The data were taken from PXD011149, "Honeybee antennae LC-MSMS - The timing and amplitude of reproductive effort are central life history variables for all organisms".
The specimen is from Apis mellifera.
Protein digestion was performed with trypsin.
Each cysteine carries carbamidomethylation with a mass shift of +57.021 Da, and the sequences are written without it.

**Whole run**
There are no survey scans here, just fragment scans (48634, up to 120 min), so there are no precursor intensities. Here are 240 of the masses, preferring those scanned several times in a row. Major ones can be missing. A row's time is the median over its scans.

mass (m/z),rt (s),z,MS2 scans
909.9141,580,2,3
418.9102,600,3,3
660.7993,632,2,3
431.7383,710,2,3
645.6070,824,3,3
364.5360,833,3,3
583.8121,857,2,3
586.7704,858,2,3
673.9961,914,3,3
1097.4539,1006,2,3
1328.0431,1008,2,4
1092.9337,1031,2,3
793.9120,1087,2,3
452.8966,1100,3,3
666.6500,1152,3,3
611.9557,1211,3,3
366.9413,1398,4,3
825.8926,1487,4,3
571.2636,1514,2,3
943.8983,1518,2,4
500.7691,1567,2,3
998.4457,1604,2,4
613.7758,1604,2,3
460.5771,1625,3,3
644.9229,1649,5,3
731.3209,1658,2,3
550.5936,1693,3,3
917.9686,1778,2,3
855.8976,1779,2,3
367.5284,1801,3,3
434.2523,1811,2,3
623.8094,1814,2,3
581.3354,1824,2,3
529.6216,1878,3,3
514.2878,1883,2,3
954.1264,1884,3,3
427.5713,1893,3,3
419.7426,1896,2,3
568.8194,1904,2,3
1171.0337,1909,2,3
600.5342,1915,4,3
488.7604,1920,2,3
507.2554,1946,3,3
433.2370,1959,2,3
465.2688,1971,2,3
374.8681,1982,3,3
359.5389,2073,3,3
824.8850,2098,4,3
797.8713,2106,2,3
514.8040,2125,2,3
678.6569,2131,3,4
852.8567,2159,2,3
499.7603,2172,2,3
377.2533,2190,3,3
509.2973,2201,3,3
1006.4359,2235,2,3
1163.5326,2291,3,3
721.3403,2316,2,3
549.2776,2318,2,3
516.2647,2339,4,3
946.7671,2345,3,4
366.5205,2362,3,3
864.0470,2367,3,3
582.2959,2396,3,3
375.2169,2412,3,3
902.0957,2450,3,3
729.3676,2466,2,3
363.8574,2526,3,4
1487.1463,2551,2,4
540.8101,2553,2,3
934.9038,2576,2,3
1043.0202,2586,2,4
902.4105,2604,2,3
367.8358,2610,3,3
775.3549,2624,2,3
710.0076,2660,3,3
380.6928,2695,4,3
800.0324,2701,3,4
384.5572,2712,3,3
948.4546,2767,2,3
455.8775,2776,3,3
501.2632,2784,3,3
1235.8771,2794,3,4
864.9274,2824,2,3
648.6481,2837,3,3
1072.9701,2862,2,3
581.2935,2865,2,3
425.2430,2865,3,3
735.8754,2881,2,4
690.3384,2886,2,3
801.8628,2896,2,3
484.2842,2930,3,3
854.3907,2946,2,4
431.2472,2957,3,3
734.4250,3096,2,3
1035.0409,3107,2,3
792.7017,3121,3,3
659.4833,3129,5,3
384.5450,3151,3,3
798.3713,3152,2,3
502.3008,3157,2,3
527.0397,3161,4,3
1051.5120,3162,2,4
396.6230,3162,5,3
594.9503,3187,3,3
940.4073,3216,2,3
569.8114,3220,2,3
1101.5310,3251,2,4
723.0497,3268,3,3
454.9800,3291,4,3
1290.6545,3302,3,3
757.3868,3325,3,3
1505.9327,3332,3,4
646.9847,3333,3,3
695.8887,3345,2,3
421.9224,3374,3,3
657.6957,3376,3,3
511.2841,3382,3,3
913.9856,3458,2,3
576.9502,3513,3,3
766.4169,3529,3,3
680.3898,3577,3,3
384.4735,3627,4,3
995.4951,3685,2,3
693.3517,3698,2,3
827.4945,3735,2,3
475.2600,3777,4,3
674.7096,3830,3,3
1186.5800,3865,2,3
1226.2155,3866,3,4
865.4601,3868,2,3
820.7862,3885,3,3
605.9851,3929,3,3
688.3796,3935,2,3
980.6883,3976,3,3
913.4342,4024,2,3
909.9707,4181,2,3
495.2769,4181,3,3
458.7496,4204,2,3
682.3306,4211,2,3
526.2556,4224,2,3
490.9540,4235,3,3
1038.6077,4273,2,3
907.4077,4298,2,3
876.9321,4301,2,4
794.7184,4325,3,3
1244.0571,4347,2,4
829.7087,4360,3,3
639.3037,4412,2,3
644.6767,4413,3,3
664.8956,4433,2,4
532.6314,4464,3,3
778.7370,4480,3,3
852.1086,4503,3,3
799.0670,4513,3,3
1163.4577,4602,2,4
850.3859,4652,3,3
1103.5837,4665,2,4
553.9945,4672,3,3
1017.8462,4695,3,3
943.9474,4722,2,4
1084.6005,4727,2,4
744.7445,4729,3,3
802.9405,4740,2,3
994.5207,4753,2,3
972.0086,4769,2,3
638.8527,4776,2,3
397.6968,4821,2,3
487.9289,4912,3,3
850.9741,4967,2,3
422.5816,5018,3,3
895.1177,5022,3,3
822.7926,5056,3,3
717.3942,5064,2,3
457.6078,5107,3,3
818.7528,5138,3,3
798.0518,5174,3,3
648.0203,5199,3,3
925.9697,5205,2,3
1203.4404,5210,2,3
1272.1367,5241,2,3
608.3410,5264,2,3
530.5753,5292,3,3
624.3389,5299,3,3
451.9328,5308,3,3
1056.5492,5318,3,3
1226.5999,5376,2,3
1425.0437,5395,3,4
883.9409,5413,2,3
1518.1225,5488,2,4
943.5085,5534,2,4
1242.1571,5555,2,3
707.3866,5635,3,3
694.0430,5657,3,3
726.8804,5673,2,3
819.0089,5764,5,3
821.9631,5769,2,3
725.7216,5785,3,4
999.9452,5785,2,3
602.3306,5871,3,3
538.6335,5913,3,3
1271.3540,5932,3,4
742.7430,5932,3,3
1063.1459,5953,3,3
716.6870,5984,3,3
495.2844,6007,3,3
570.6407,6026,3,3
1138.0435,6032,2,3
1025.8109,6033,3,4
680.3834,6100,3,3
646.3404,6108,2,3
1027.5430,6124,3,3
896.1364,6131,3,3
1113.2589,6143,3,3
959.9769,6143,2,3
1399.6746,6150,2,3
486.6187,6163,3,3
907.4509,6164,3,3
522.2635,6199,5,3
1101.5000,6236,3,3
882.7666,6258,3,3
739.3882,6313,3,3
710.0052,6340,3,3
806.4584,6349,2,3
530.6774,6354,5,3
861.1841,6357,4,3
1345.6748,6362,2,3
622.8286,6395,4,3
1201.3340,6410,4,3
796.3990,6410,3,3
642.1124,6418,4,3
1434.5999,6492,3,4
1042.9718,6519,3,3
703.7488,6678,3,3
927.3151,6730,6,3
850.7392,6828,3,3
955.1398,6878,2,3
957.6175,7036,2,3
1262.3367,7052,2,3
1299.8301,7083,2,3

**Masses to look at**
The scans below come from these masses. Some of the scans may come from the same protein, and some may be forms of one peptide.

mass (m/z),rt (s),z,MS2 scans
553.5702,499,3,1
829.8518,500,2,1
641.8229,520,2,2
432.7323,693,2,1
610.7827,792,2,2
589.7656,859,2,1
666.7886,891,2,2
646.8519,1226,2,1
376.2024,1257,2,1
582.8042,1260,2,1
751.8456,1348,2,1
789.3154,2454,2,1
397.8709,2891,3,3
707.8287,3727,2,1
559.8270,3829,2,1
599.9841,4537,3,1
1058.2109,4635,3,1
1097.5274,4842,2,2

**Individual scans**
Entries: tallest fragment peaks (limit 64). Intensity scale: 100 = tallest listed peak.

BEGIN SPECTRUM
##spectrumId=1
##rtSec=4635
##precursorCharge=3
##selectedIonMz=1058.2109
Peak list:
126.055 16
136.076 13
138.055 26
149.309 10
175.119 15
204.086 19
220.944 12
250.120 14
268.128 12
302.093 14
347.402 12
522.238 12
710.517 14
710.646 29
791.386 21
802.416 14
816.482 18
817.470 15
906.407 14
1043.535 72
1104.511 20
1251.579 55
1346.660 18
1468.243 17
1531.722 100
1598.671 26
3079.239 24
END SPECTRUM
Explained peaks:
y8: 791.39
y9 +D: 906.41
y14: 1531.72
b10: 1043.54
Shortlist: {"KQFPSAPTSVPTSISIPTWQLDAAGTSQEK": "low"}
Protein: Peroxisomal membrane protein PEX14 (552256, A0A7M7GLP4), if the peptide is right

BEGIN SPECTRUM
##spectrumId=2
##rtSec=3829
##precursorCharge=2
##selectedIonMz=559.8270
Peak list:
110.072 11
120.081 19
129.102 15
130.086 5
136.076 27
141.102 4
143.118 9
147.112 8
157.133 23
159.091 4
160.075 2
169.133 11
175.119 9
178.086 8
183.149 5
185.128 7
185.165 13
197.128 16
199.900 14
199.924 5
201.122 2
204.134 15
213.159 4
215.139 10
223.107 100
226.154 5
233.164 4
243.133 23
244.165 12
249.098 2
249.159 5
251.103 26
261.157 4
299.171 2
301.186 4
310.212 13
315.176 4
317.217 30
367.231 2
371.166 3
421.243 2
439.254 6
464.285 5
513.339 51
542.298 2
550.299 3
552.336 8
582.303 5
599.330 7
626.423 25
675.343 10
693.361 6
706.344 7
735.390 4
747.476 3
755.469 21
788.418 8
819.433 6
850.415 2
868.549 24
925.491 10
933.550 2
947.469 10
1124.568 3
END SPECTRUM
Explained peaks:
y1 +K: 147.11
y2 +G: 204.13
y3 +L: 317.22
y5 +PV: 513.34
y6 +L: 626.42
y7 +E: 755.47
y8 +L: 868.55
b2 +SY: 251.10
y1-18: 129.10
y1-17: 130.09
a2: 223.11
int(PV-28): 169.13
int(VL-28): 185.17
int(PV): 197.13
int(VL): 213.16
int(LE-28): 215.14
int(LE): 243.13
int(LPV): 310.21
int(PVLG): 367.23
int(ELPV): 439.25
Y immonium: 136.08
Shortlist: {"SYLELPVLGK": "high"}
Protein: Uridine phosphorylase 1 isoform X2 (LOC411599, A0A7M7GRP7)

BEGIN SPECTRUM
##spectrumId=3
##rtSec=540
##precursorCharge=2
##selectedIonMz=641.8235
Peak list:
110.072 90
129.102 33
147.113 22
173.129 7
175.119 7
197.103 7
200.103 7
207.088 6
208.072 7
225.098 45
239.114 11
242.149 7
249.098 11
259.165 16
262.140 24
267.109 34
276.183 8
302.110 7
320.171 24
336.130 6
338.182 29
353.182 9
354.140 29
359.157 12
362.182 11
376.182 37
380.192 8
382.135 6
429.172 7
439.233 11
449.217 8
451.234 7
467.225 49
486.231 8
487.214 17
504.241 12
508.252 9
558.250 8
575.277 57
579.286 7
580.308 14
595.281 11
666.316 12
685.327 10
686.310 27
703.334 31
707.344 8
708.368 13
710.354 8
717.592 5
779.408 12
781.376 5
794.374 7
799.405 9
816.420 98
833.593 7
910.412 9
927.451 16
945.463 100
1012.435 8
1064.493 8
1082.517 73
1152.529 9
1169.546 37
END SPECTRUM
Explained peaks:
y1 +K: 147.11
y2 +D: 262.14
y3 +N: 376.18
y4 +Q: 504.24
y5 +A: 575.28
y6 +Q: 703.33
y7 +L: 816.42
y8 +E: 945.46
y9 +H: 1082.52
y10 +S: 1169.55
b3 +ISH: 338.18
b4 +E: 467.23
b5 +L: 580.31
b6 +Q: 708.37
b7 +A: 779.41
y1-18: 129.10
y3-17: 359.16
y4-18: 486.23
y4-17: 487.21
y5-17: 558.25
y6-18: 685.33
y6-17: 686.31
y8-18: 927.45
y10-17: 1152.53
b3-18: 320.17
b4-18: 449.22
a2: 173.13
a4: 439.23
int(SH-28): 197.10
int(QA): 200.10
int(SH-18): 207.09
int(SH): 225.10
int(HE-28): 239.11
int(LQ): 242.15
int(HE-18): 249.10
int(HE): 267.11
int(SHE-18): 336.13
int(SHE): 354.14
int(HEL-18): 362.18
int(HEL): 380.19
int(AQND): 429.17
int(HELQ): 508.25
H immonium: 110.07
Shortlist: {"ISHELQAQNDK": "high"}
Protein: 26S proteasome regulatory subunit 6A-B (409198, A0A7M7R3D7)

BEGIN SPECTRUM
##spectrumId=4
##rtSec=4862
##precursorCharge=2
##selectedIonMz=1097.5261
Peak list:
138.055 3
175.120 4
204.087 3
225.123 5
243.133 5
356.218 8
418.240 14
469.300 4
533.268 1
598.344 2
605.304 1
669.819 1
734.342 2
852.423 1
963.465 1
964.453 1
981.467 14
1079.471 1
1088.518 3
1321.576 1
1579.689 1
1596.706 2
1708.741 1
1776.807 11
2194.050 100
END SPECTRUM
Explained peaks:
y1 +R: 175.12
y4 +GSV: 418.24
y5 +D: 533.27
y7 +YR: 852.42
y8 +E: 981.47
y10^2+ +ID: 605.30
y11^2+ +E: 669.82
y12^2+ +E: 734.34
y13 +E: 1596.71
b2 +(+42.01)-SL: 243.13
b3 +L: 356.22
b4 +L: 469.30
b5 +E: 598.34
b14: 1776.81
y8-18: 963.47
y8-17: 964.45
y9-17: 1079.47
y11-17: 1321.58
y13-17: 1579.69
y14-17: 1708.74
b2-18: 225.12
precursor-18^2+: 1088.52
precursor: 2194.05
Shortlist: {"(+42.01)-SLLLEEEEIDEYRDGSVR": "high"}
Protein: Uridine phosphorylase 1 isoform X2 (LOC411599, A0A7M7GRP7)

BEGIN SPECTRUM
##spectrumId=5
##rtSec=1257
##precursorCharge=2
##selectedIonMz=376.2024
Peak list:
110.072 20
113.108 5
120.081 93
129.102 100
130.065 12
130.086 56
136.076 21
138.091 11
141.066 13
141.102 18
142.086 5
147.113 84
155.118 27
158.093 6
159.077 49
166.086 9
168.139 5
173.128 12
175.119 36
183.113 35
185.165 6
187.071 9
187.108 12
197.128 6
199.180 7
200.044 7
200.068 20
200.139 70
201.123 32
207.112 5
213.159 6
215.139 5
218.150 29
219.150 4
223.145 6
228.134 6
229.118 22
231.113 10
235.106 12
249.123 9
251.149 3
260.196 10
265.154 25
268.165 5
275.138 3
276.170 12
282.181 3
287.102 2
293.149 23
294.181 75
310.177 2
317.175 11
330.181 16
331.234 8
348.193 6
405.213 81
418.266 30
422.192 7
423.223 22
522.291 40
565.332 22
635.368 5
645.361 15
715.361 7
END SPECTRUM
Explained peaks:
y1 +K: 147.11
y2 +A: 218.15
y3 +L: 331.23
y4 +S: 418.27
y5 +F: 565.33
b2 +DA: 187.07
y1-18: 129.10
y1-17: 130.09
y2-18: 200.14
y2-17: 201.12
y6-17^2+: 310.18
a2: 159.08
int(FSL-18): 330.18
int(FSL): 348.19
F immonium: 120.08
Shortlist: {"DAFSLAK": "high"}
Protein: 26S proteasome regulatory subunit 6A-B (409198, A0A7M7R3D7)

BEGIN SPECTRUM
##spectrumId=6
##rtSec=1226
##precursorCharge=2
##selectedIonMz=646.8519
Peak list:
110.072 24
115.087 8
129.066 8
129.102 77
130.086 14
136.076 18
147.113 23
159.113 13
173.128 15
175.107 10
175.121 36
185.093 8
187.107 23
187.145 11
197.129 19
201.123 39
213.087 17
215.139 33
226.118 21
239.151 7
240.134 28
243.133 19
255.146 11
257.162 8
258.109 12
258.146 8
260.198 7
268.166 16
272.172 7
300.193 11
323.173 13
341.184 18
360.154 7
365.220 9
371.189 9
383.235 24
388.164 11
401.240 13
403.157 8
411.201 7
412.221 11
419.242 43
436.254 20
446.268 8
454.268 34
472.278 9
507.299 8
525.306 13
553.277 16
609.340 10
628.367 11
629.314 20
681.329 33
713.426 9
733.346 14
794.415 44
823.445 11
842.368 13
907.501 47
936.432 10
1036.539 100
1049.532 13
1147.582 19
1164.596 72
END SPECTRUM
Explained peaks:
y1 +R: 175.12
y4 +SYQ: 553.28
y5 +Q: 681.33
y6 +L: 794.42
y7 +L: 907.50
y8 +E: 1036.54
y9 +Q: 1164.60
b2 +KQ: 257.16
y9-17: 1147.58
b2-18: 239.15
b2-17: 240.13
Y immonium: 136.08
Shortlist: {"KQELLQSYQR": "high"}
Protein: Ribosomal protein L19 (rpl19, A0A7M7LQA9)

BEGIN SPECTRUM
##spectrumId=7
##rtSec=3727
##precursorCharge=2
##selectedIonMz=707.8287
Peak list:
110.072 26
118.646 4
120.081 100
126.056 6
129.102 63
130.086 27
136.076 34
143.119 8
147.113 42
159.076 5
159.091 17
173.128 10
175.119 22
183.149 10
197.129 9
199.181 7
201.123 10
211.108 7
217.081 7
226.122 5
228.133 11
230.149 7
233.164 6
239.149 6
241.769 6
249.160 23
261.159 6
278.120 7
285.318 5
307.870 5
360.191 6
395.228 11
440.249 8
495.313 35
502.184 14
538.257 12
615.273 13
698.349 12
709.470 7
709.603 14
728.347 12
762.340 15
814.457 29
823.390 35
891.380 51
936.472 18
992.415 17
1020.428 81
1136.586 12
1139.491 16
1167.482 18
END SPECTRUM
Explained peaks:
y1 +K: 147.11
y3 +FT: 395.23
b4: 502.18
b5 +L: 615.27
b6 +F: 762.34
b7 +E: 891.38
b8 +E: 1020.43
b9 +F: 1167.48
y1-18: 129.10
y1-17: 130.09
y2-18: 230.15
a9: 1139.49
int(LF-28): 233.16
int(LF): 261.16
F immonium: 120.08
Shortlist: {"DRDDLFEEFTK": "high"}
Protein: Heterogeneous nuclear ribonucleoprotein R isoform X2 (LOC408775, A0A7M7L337)

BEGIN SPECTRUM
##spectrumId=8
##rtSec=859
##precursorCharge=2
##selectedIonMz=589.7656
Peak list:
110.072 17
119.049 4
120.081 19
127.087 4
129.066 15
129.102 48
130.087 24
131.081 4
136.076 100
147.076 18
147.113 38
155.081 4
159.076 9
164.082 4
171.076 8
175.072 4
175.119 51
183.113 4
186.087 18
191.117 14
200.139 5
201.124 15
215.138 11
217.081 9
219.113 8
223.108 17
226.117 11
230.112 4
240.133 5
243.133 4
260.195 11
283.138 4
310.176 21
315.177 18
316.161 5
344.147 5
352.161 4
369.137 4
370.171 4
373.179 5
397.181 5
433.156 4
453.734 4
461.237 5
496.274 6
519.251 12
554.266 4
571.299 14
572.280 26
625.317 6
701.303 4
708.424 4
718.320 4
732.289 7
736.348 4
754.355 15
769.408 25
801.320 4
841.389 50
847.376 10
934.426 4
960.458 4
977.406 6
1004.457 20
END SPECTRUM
Explained peaks:
y1 +K: 147.11
y2 +Y: 310.18
y4 +SV: 496.27
y5 +E: 625.32
y6 +E: 754.36
y7 +S: 841.39
y8 +Y: 1004.46
b2 +SS: 175.07
y1-18: 129.10
y1-17: 130.09
y6-18: 736.35
a2: 147.08
int(SEES): 433.16
Y immonium: 136.08
Shortlist: {"SSYSEESVYK": "high"}
Protein: Protein anoxia up-regulated-like isoform X2 (LOC113218812, A0A7M7MKK1)

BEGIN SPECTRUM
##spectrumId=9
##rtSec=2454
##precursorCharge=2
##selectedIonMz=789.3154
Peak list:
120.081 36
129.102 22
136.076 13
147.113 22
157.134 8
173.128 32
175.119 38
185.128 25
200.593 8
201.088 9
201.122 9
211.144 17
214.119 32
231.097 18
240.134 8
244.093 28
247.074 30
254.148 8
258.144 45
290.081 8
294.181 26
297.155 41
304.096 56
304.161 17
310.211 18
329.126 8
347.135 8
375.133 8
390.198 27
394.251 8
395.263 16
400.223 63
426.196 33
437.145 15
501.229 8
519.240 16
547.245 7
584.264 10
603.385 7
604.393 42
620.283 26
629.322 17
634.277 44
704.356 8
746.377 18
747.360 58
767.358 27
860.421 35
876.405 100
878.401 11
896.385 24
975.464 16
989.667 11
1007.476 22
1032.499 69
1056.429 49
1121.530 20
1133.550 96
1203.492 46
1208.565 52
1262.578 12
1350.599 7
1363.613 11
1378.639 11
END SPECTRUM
Explained peaks:
y1 +K: 147.11
y3 +NE: 390.20
y4 +E: 519.24
y5 +T: 620.28
y6 +F: 767.36
y8 +CE: 1056.43
y9 +F: 1203.49
b2 +MD: 247.07
b3 +G: 304.10
b4 +A: 375.13
y1-18: 129.10
y2-18: 258.14
y4-18: 501.23
a4: 347.14
int(DGA): 244.09
int(FCE): 437.15
F immonium: 120.08
Shortlist: {"MDGAFCEFTENEK": "high"}
Protein: Uridine phosphorylase 1 isoform X2 (LOC411599, A0A7M7GRP7)
Apparently also in the isolation window: SIGLSNFNSQQIDR, charge 2, m/z 789.90; its peaks: y1 175.12, b2 201.12, y6 746.38, y7 860.42, y9 1121.53, y10 1208.57

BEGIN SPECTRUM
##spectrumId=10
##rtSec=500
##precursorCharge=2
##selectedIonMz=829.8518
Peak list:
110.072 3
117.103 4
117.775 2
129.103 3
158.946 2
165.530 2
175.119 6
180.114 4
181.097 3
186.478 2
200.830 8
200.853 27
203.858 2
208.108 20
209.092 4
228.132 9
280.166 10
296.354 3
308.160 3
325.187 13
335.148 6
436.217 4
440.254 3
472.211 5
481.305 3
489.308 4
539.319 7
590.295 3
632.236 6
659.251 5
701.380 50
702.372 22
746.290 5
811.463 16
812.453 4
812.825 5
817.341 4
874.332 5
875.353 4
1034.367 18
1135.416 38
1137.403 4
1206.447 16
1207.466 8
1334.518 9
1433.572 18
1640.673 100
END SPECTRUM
Explained peaks:
y1 +R: 175.12
y2 +C: 335.15
y3 +H: 472.21
y4 +C: 632.24
y5 +N: 746.29
y6 +Q: 874.33
y7 +C: 1034.37
y8 +T: 1135.42
y9 +A: 1206.45
y10 +Q: 1334.52
y11 +V: 1433.57
b3 +QPV: 325.19
y10-17^2+: 659.25
b2-18: 208.11
b2-17: 209.09
b3-17: 308.16
b4-17: 436.22
H immonium: 110.07
Shortlist: {"QPVQATCQNCHCR": "high"}
Protein: RING finger and CHY zinc finger domain-containing protein 1 isoform X1 (408590, A0A7M7TES7)

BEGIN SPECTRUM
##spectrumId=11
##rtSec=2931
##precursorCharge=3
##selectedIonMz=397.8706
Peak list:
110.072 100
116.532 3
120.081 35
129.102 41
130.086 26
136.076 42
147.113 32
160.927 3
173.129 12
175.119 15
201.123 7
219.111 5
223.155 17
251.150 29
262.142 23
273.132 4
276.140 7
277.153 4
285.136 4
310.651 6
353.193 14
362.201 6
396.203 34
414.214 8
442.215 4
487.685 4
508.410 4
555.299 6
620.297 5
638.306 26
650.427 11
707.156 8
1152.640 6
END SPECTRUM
Explained peaks:
y1 +K: 147.11
b2 +HL: 251.15
b3 +Y: 414.21
b4^2+ +H: 276.14
b5 +S: 638.31
y1-18: 129.10
y1-17: 130.09
b3-18: 396.20
b5-18: 620.30
b5-18^2+: 310.65
a2: 223.16
int(SL-28): 173.13
int(SL): 201.12
int(LY): 277.15
H immonium: 110.07
Y immonium: 136.08
Shortlist: {"HLYHSLYMK": "high"}
Protein: Ribosomal protein L19 (rpl19, A0A7M7LQA9)

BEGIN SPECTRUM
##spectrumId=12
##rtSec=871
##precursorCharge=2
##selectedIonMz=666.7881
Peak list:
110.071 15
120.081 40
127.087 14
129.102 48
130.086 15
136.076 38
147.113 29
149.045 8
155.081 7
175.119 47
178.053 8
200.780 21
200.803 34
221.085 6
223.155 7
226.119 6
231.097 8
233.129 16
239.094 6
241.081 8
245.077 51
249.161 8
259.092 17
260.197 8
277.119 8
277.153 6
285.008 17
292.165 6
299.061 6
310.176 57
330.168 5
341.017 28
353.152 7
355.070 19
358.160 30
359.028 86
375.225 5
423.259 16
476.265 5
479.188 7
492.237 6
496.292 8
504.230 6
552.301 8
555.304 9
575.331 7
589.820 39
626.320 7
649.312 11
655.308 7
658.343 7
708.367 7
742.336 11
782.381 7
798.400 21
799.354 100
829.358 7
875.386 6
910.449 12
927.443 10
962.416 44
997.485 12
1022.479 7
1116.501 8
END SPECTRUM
Explained peaks:
y1 +R: 175.12
y4 +STE: 492.24
y5 +Y: 655.31
y6 +S: 742.34
y7 +G: 799.35
y8 +Y: 962.42
y10 +GP: 1116.50
b4-18: 353.15
Y immonium: 136.08
Shortlist: {"ESGPYGSYSTER": "high"}
Protein: Protein anoxia up-regulated-like isoform X2 (LOC113218812, A0A7M7MKK1)

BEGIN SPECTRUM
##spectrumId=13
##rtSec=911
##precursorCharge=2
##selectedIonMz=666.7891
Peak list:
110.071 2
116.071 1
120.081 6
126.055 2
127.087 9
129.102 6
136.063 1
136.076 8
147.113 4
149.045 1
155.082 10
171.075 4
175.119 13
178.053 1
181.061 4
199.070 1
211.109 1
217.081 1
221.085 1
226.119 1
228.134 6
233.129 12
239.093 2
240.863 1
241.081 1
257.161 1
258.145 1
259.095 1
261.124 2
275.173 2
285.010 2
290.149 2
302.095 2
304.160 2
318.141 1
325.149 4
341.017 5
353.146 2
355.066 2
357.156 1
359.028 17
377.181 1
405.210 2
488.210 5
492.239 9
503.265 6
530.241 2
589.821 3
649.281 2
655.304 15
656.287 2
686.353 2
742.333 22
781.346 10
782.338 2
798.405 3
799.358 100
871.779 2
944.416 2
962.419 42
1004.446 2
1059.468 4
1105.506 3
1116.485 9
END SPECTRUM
Same precursor as scan 12. Shared peaks include that scan's y1, y4, y5, y6, y7, y8 and y10.
Explained peaks:
y1 +R: 175.12
y2 +E: 304.16
y3 +T: 405.21
y4 +S: 492.24
y5 +Y: 655.30
y6 +S: 742.33
y7 +G: 799.36
y8 +Y: 962.42
y9 +P: 1059.47
y9^2+: 530.24
y10 +G: 1116.49
b2 +ES: 217.08
y7-18: 781.35
y7-17: 782.34
y8-18: 944.42
b2-18: 199.07
b4-18: 353.15
int(GP-28): 127.09
int(GP): 155.08
int(PY-28): 233.13
int(PY): 261.12
int(GPY): 318.14
Y immonium: 136.08
Shortlist: {"ESGPYGSYSTER": "high"}
Protein: Protein anoxia up-regulated-like isoform X2 (LOC113218812, A0A7M7MKK1)

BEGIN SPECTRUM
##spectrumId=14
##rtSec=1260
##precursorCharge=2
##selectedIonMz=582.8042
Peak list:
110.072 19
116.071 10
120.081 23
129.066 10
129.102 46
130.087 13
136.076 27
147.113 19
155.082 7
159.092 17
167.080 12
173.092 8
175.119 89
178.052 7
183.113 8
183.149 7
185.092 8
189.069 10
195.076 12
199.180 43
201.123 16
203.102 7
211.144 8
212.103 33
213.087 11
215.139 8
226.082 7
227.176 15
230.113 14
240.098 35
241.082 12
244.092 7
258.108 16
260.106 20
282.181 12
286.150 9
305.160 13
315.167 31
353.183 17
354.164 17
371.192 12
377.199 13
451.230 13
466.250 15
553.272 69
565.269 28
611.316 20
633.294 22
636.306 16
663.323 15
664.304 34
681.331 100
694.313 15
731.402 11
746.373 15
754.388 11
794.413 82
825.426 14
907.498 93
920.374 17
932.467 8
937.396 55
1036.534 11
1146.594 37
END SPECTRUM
Compared with scan 6, this peptide measures about 128.10 Da lighter. Recurring here: that scan's y1, y4, y5, y6, y7 and y8.
Explained peaks:
y1 +R: 175.12
y4 +SYQ: 553.27
y5 +Q: 681.33
y6 +L: 794.41
y7 +L: 907.50
y8 +E: 1036.53
b2 +QE: 258.11
b3 +L: 371.19
y2-17: 286.15
y5-18: 663.32
y5-17: 664.30
b2-18: 240.10
b2-17: 241.08
b3-18: 353.18
b3-17: 354.16
a2: 230.11
int(LL-28): 199.18
int(LL): 227.18
Y immonium: 136.08
Shortlist: {"QELLQSYQR": "high"}
Protein: Ribosomal protein L19 (rpl19, A0A7M7LQA9)

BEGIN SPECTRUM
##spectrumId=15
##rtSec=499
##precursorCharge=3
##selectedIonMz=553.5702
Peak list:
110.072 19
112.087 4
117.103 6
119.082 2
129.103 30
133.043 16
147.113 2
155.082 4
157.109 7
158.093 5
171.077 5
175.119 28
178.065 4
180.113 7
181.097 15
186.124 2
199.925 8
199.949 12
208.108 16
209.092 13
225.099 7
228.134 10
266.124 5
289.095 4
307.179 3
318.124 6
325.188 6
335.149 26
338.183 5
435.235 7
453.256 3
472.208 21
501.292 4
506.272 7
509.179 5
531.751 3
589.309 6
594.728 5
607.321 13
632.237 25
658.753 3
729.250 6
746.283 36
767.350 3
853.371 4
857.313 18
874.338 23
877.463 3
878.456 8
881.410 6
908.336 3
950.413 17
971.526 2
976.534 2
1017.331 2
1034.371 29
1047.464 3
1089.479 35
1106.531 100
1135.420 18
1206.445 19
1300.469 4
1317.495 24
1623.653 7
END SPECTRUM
Same neutral mass as scan 10, at another charge and at about the same time. The peaks in common include that scan's y1, y2, y3, y4, y5, y6, y7 and y8.
Explained peaks:
y1 +R: 175.12
y2 +C: 335.15
y3 +H: 472.21
y4 +C: 632.24
y5 +N: 746.28
y6 +Q: 874.34
y7 +C: 1034.37
y8 +T: 1135.42
b3 +QPV: 325.19
y1-18: 157.11
y1-17: 158.09
y2-17: 318.12
y5-17: 729.25
y6-17: 857.31
y7-17^2+: 509.18
y9-18^2+: 594.73
y10-17: 1317.50
y10-18^2+: 658.75
b2-18: 208.11
b2-17: 209.09
b3-18: 307.18
b4-18: 435.24
b5-18: 506.27
b6-18: 607.32
b7-18: 767.35
int(VQ): 228.13
int(CQ): 289.10
H immonium: 110.07
R-17 immonium: 112.09
C(cam) immonium: 133.04
Shortlist: {"QPVQATCQNCHCR": "high"}
Protein: RING finger and CHY zinc finger domain-containing protein 1 isoform X1 (408590, A0A7M7TES7)

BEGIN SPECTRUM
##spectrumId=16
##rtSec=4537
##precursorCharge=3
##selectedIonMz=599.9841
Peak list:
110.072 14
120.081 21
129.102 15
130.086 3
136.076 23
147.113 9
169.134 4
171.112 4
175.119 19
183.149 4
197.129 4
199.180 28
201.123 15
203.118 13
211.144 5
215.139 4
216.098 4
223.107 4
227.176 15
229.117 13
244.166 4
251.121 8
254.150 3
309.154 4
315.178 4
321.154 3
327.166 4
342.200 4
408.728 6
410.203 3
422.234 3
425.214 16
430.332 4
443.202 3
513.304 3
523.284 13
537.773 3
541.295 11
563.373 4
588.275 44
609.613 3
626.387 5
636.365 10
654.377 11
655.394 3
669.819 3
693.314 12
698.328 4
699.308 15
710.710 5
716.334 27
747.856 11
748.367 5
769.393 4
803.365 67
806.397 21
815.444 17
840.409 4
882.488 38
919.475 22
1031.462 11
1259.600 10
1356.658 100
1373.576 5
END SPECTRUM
Explained peaks:
y1 +R: 175.12
y3 +SY: 425.21
y4 +Y: 588.28
y5 +Q: 716.33
y6 +S: 803.37
y8 +DI: 1031.46
b2 +LP: 211.14
b6: 541.30
b7 +L: 654.38
b9 +LD: 882.49
y2-17: 321.15
y5-18: 698.33
y5-17: 699.31
b5-18: 422.23
b6-18: 523.28
b7-18: 636.37
a2: 183.15
a6: 513.30
a7: 626.39
int(TL-18): 197.13
int(LL-28): 199.18
int(IS): 201.12
int(TL): 215.14
int(SQ): 216.10
int(LL): 227.18
int(LD): 229.12
int(PAGT): 327.17
int(LLD): 342.20
Y immonium: 136.08
Shortlist: {"LPAGTTLLDISQYSYR": "high"}
Protein: Uridine phosphorylase 1 isoform X2 (LOC411599, A0A7M7GRP7)

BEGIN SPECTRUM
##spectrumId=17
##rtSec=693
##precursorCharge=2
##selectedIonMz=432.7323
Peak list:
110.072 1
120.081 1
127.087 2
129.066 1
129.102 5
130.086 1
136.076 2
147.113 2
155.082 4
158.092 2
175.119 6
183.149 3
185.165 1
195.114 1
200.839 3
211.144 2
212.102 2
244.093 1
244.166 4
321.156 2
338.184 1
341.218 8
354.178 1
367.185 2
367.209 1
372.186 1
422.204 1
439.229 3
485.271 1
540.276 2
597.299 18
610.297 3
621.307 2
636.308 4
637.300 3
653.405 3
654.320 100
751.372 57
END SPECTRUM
Explained peaks:
y1 +R: 175.12
y2 +Y: 338.18
y3 +T: 439.23
y4 +T: 540.28
y5 +G: 597.30
y6 +G: 654.32
y7 +P: 751.37
b2 +LP: 211.14
y1-17: 158.09
y2-17: 321.16
y3-17: 422.20
y6-18: 636.31
y7-18^2+: 367.19
a2: 183.15
int(PG-28): 127.09
int(PG): 155.08
int(PGG): 212.10
Y immonium: 136.08
Shortlist: {"LPGGTTYR": "high"}
Protein: Protein anoxia up-regulated-like isoform X2 (LOC113218812, A0A7M7MKK1)

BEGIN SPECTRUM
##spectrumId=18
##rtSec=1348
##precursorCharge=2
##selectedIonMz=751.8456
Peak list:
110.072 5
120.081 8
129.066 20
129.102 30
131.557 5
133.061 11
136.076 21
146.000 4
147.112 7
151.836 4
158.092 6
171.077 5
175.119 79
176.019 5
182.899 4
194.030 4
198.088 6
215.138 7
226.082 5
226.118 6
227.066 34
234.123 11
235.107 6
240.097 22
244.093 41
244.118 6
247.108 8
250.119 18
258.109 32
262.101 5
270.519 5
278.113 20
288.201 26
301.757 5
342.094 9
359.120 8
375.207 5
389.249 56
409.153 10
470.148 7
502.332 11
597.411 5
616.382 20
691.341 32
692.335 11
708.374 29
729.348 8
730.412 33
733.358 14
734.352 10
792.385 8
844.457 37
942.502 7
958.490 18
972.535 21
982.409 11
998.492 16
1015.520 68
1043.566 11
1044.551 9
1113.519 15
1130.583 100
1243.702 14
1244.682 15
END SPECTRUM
Explained peaks:
y1 +R: 175.12
y2 +L: 288.20
y3 +T: 389.25
y4 +L: 502.33
y5 +N: 616.38
y6 +N: 730.41
y7 +N: 844.46
y8 +N: 958.49
y9 +G: 1015.52
y1-17: 158.09
y9-17: 998.49
y10-17: 1113.52
b2-18: 227.07
b4-18: 470.15
int(DQD): 359.12
Shortlist: {"(+42.01)-SDQDGNNNNLTLR": "high"}
Protein: Peroxisomal membrane protein PEX14 (552256, A0A7M7GLP4)

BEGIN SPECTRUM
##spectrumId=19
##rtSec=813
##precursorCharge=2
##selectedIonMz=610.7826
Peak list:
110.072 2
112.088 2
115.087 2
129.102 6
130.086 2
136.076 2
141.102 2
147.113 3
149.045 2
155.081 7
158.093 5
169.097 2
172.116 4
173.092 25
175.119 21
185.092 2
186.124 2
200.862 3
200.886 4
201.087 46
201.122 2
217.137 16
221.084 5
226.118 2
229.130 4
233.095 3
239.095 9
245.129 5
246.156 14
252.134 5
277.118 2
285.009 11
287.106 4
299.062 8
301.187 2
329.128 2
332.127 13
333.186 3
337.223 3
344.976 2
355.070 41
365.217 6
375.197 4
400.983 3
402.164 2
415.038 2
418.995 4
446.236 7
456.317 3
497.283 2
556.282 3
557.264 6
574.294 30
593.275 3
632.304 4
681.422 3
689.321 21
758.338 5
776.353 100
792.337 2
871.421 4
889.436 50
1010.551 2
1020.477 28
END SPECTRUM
Explained peaks:
y1 +R: 175.12
y2 +A: 246.16
y3 +E: 375.20
y4 +A: 446.24
y5 +Q: 574.29
y6 +D: 689.32
y7 +S: 776.35
y8 +L: 889.44
y9 +M: 1020.48
b2 +AE: 201.09
b3 +M: 332.13
y1-17: 158.09
y2-17: 229.13
y5-18: 556.28
y5-17: 557.26
y7-18: 758.34
y8-18: 871.42
a2: 173.09
int(LS): 201.12
int(ML-28): 217.14
int(ML): 245.13
int(SDQA): 402.16
R-17 immonium: 112.09
Shortlist: {"AEMLSDQAEAR": "high"}
Protein: Ribosomal protein L19 (rpl19, A0A7M7LQA9)

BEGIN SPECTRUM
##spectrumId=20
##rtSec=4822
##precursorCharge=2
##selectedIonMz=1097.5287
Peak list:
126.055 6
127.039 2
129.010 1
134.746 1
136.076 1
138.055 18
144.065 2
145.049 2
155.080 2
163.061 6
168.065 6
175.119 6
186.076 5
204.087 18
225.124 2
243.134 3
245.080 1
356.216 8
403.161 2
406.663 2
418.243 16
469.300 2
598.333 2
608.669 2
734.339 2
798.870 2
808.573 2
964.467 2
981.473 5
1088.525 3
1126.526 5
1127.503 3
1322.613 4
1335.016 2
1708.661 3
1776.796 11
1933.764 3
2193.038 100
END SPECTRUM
The same precursor as scan 4. Shared peaks include that scan's b2, b3, b4, b14, y1, y4, y8 and y12^2+.
Explained peaks:
y1 +R: 175.12
y4 +GSV: 418.24
y8: 981.47
y12^2+: 734.34
y13^2+ +E: 798.87
b2 +(+42.01)-SL: 243.13
b3 +L: 356.22
b4 +L: 469.30
b14: 1776.80
b2-18: 225.12
precursor-18^2+: 1088.53
Y immonium: 136.08
Shortlist: {"(+42.01)-SLLLEEEEIDEYRDGSVR": "fairly high"}
Protein: Uridine phosphorylase 1 isoform X2 (LOC411599, A0A7M7GRP7)

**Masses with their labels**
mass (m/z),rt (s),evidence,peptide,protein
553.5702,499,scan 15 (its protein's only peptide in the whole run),QPVQATCQNCHCR,RING finger and CHY zinc finger domain-containing protein 1 isoform X1 (A0A7M7TES7) (rests on one peptide)
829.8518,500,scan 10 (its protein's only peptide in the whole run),QPVQATCQNCHCR,RING finger and CHY zinc finger domain-containing protein 1 isoform X1 (A0A7M7TES7) (rests on one peptide)
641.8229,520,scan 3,ISHELQAQNDK,26S proteasome regulatory subunit 6A-B (A0A7M7R3D7)
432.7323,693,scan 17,LPGGTTYR,Protein anoxia up-regulated-like isoform X2 (A0A7M7MKK1)
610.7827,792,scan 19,AEMLSDQAEAR,rpl19
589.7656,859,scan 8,SSYSEESVYK,Protein anoxia up-regulated-like isoform X2 (A0A7M7MKK1)
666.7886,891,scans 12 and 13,ESGPYGSYSTER,Protein anoxia up-regulated-like isoform X2 (A0A7M7MKK1)
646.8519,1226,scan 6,KQELLQSYQR,rpl19
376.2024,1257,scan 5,DAFSLAK,26S proteasome regulatory subunit 6A-B (A0A7M7R3D7)
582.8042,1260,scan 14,QELLQSYQR,rpl19
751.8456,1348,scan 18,(+42.01)-SDQDGNNNNLTLR,Peroxisomal membrane protein PEX14 (A0A7M7GLP4)
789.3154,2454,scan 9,MDGAFCEFTENEK,Uridine phosphorylase 1 isoform X2 (A0A7M7GRP7)
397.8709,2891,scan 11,HLYHSLYMK,rpl19
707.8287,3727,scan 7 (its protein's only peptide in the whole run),DRDDLFEEFTK,Heterogeneous nuclear ribonucleoprotein R isoform X2 (A0A7M7L337) (rests on one peptide)
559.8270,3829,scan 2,SYLELPVLGK,Uridine phosphorylase 1 isoform X2 (A0A7M7GRP7)
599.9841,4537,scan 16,LPAGTTLLDISQYSYR,Uridine phosphorylase 1 isoform X2 (A0A7M7GRP7)
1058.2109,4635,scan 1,KQFPSAPTSVPTSISIPTWQLDAAGTSQEK (uncertain),"Peroxisomal membrane protein PEX14 (A0A7M7GLP4), if the peptide is right"
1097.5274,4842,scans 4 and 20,(+42.01)-SLLLEEEEIDEYRDGSVR,Uridine phosphorylase 1 isoform X2 (A0A7M7GRP7)

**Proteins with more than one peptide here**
- Scans 2, 4, 9, 16 and 20: 4 peptides of Uridine phosphorylase 1 isoform X2 (LOC411599, A0A7M7GRP7). These scans cover residues 2-19, 79-94, 165-174 and 220-232 of its 340 residues.
- Scans 3 and 5: 2 peptides of 26S proteasome regulatory subunit 6A-B (409198, A0A7M7R3D7). These scans cover residues 50-60 and 259-265 of its 428 residues.
- Scans 6, 11, 14 and 19: 4 peptides of Ribosomal protein L19 (rpl19, A0A7M7LQA9). These scans cover residues 118-126, 152-162 and 181-190 of its 200 residues.
- Scans 8, 12, 13 and 17: 3 peptides of Protein anoxia up-regulated-like isoform X2 (LOC113218812, A0A7M7MKK1). These scans cover residues 74-83, 85-96 and 121-128 of its 134 residues.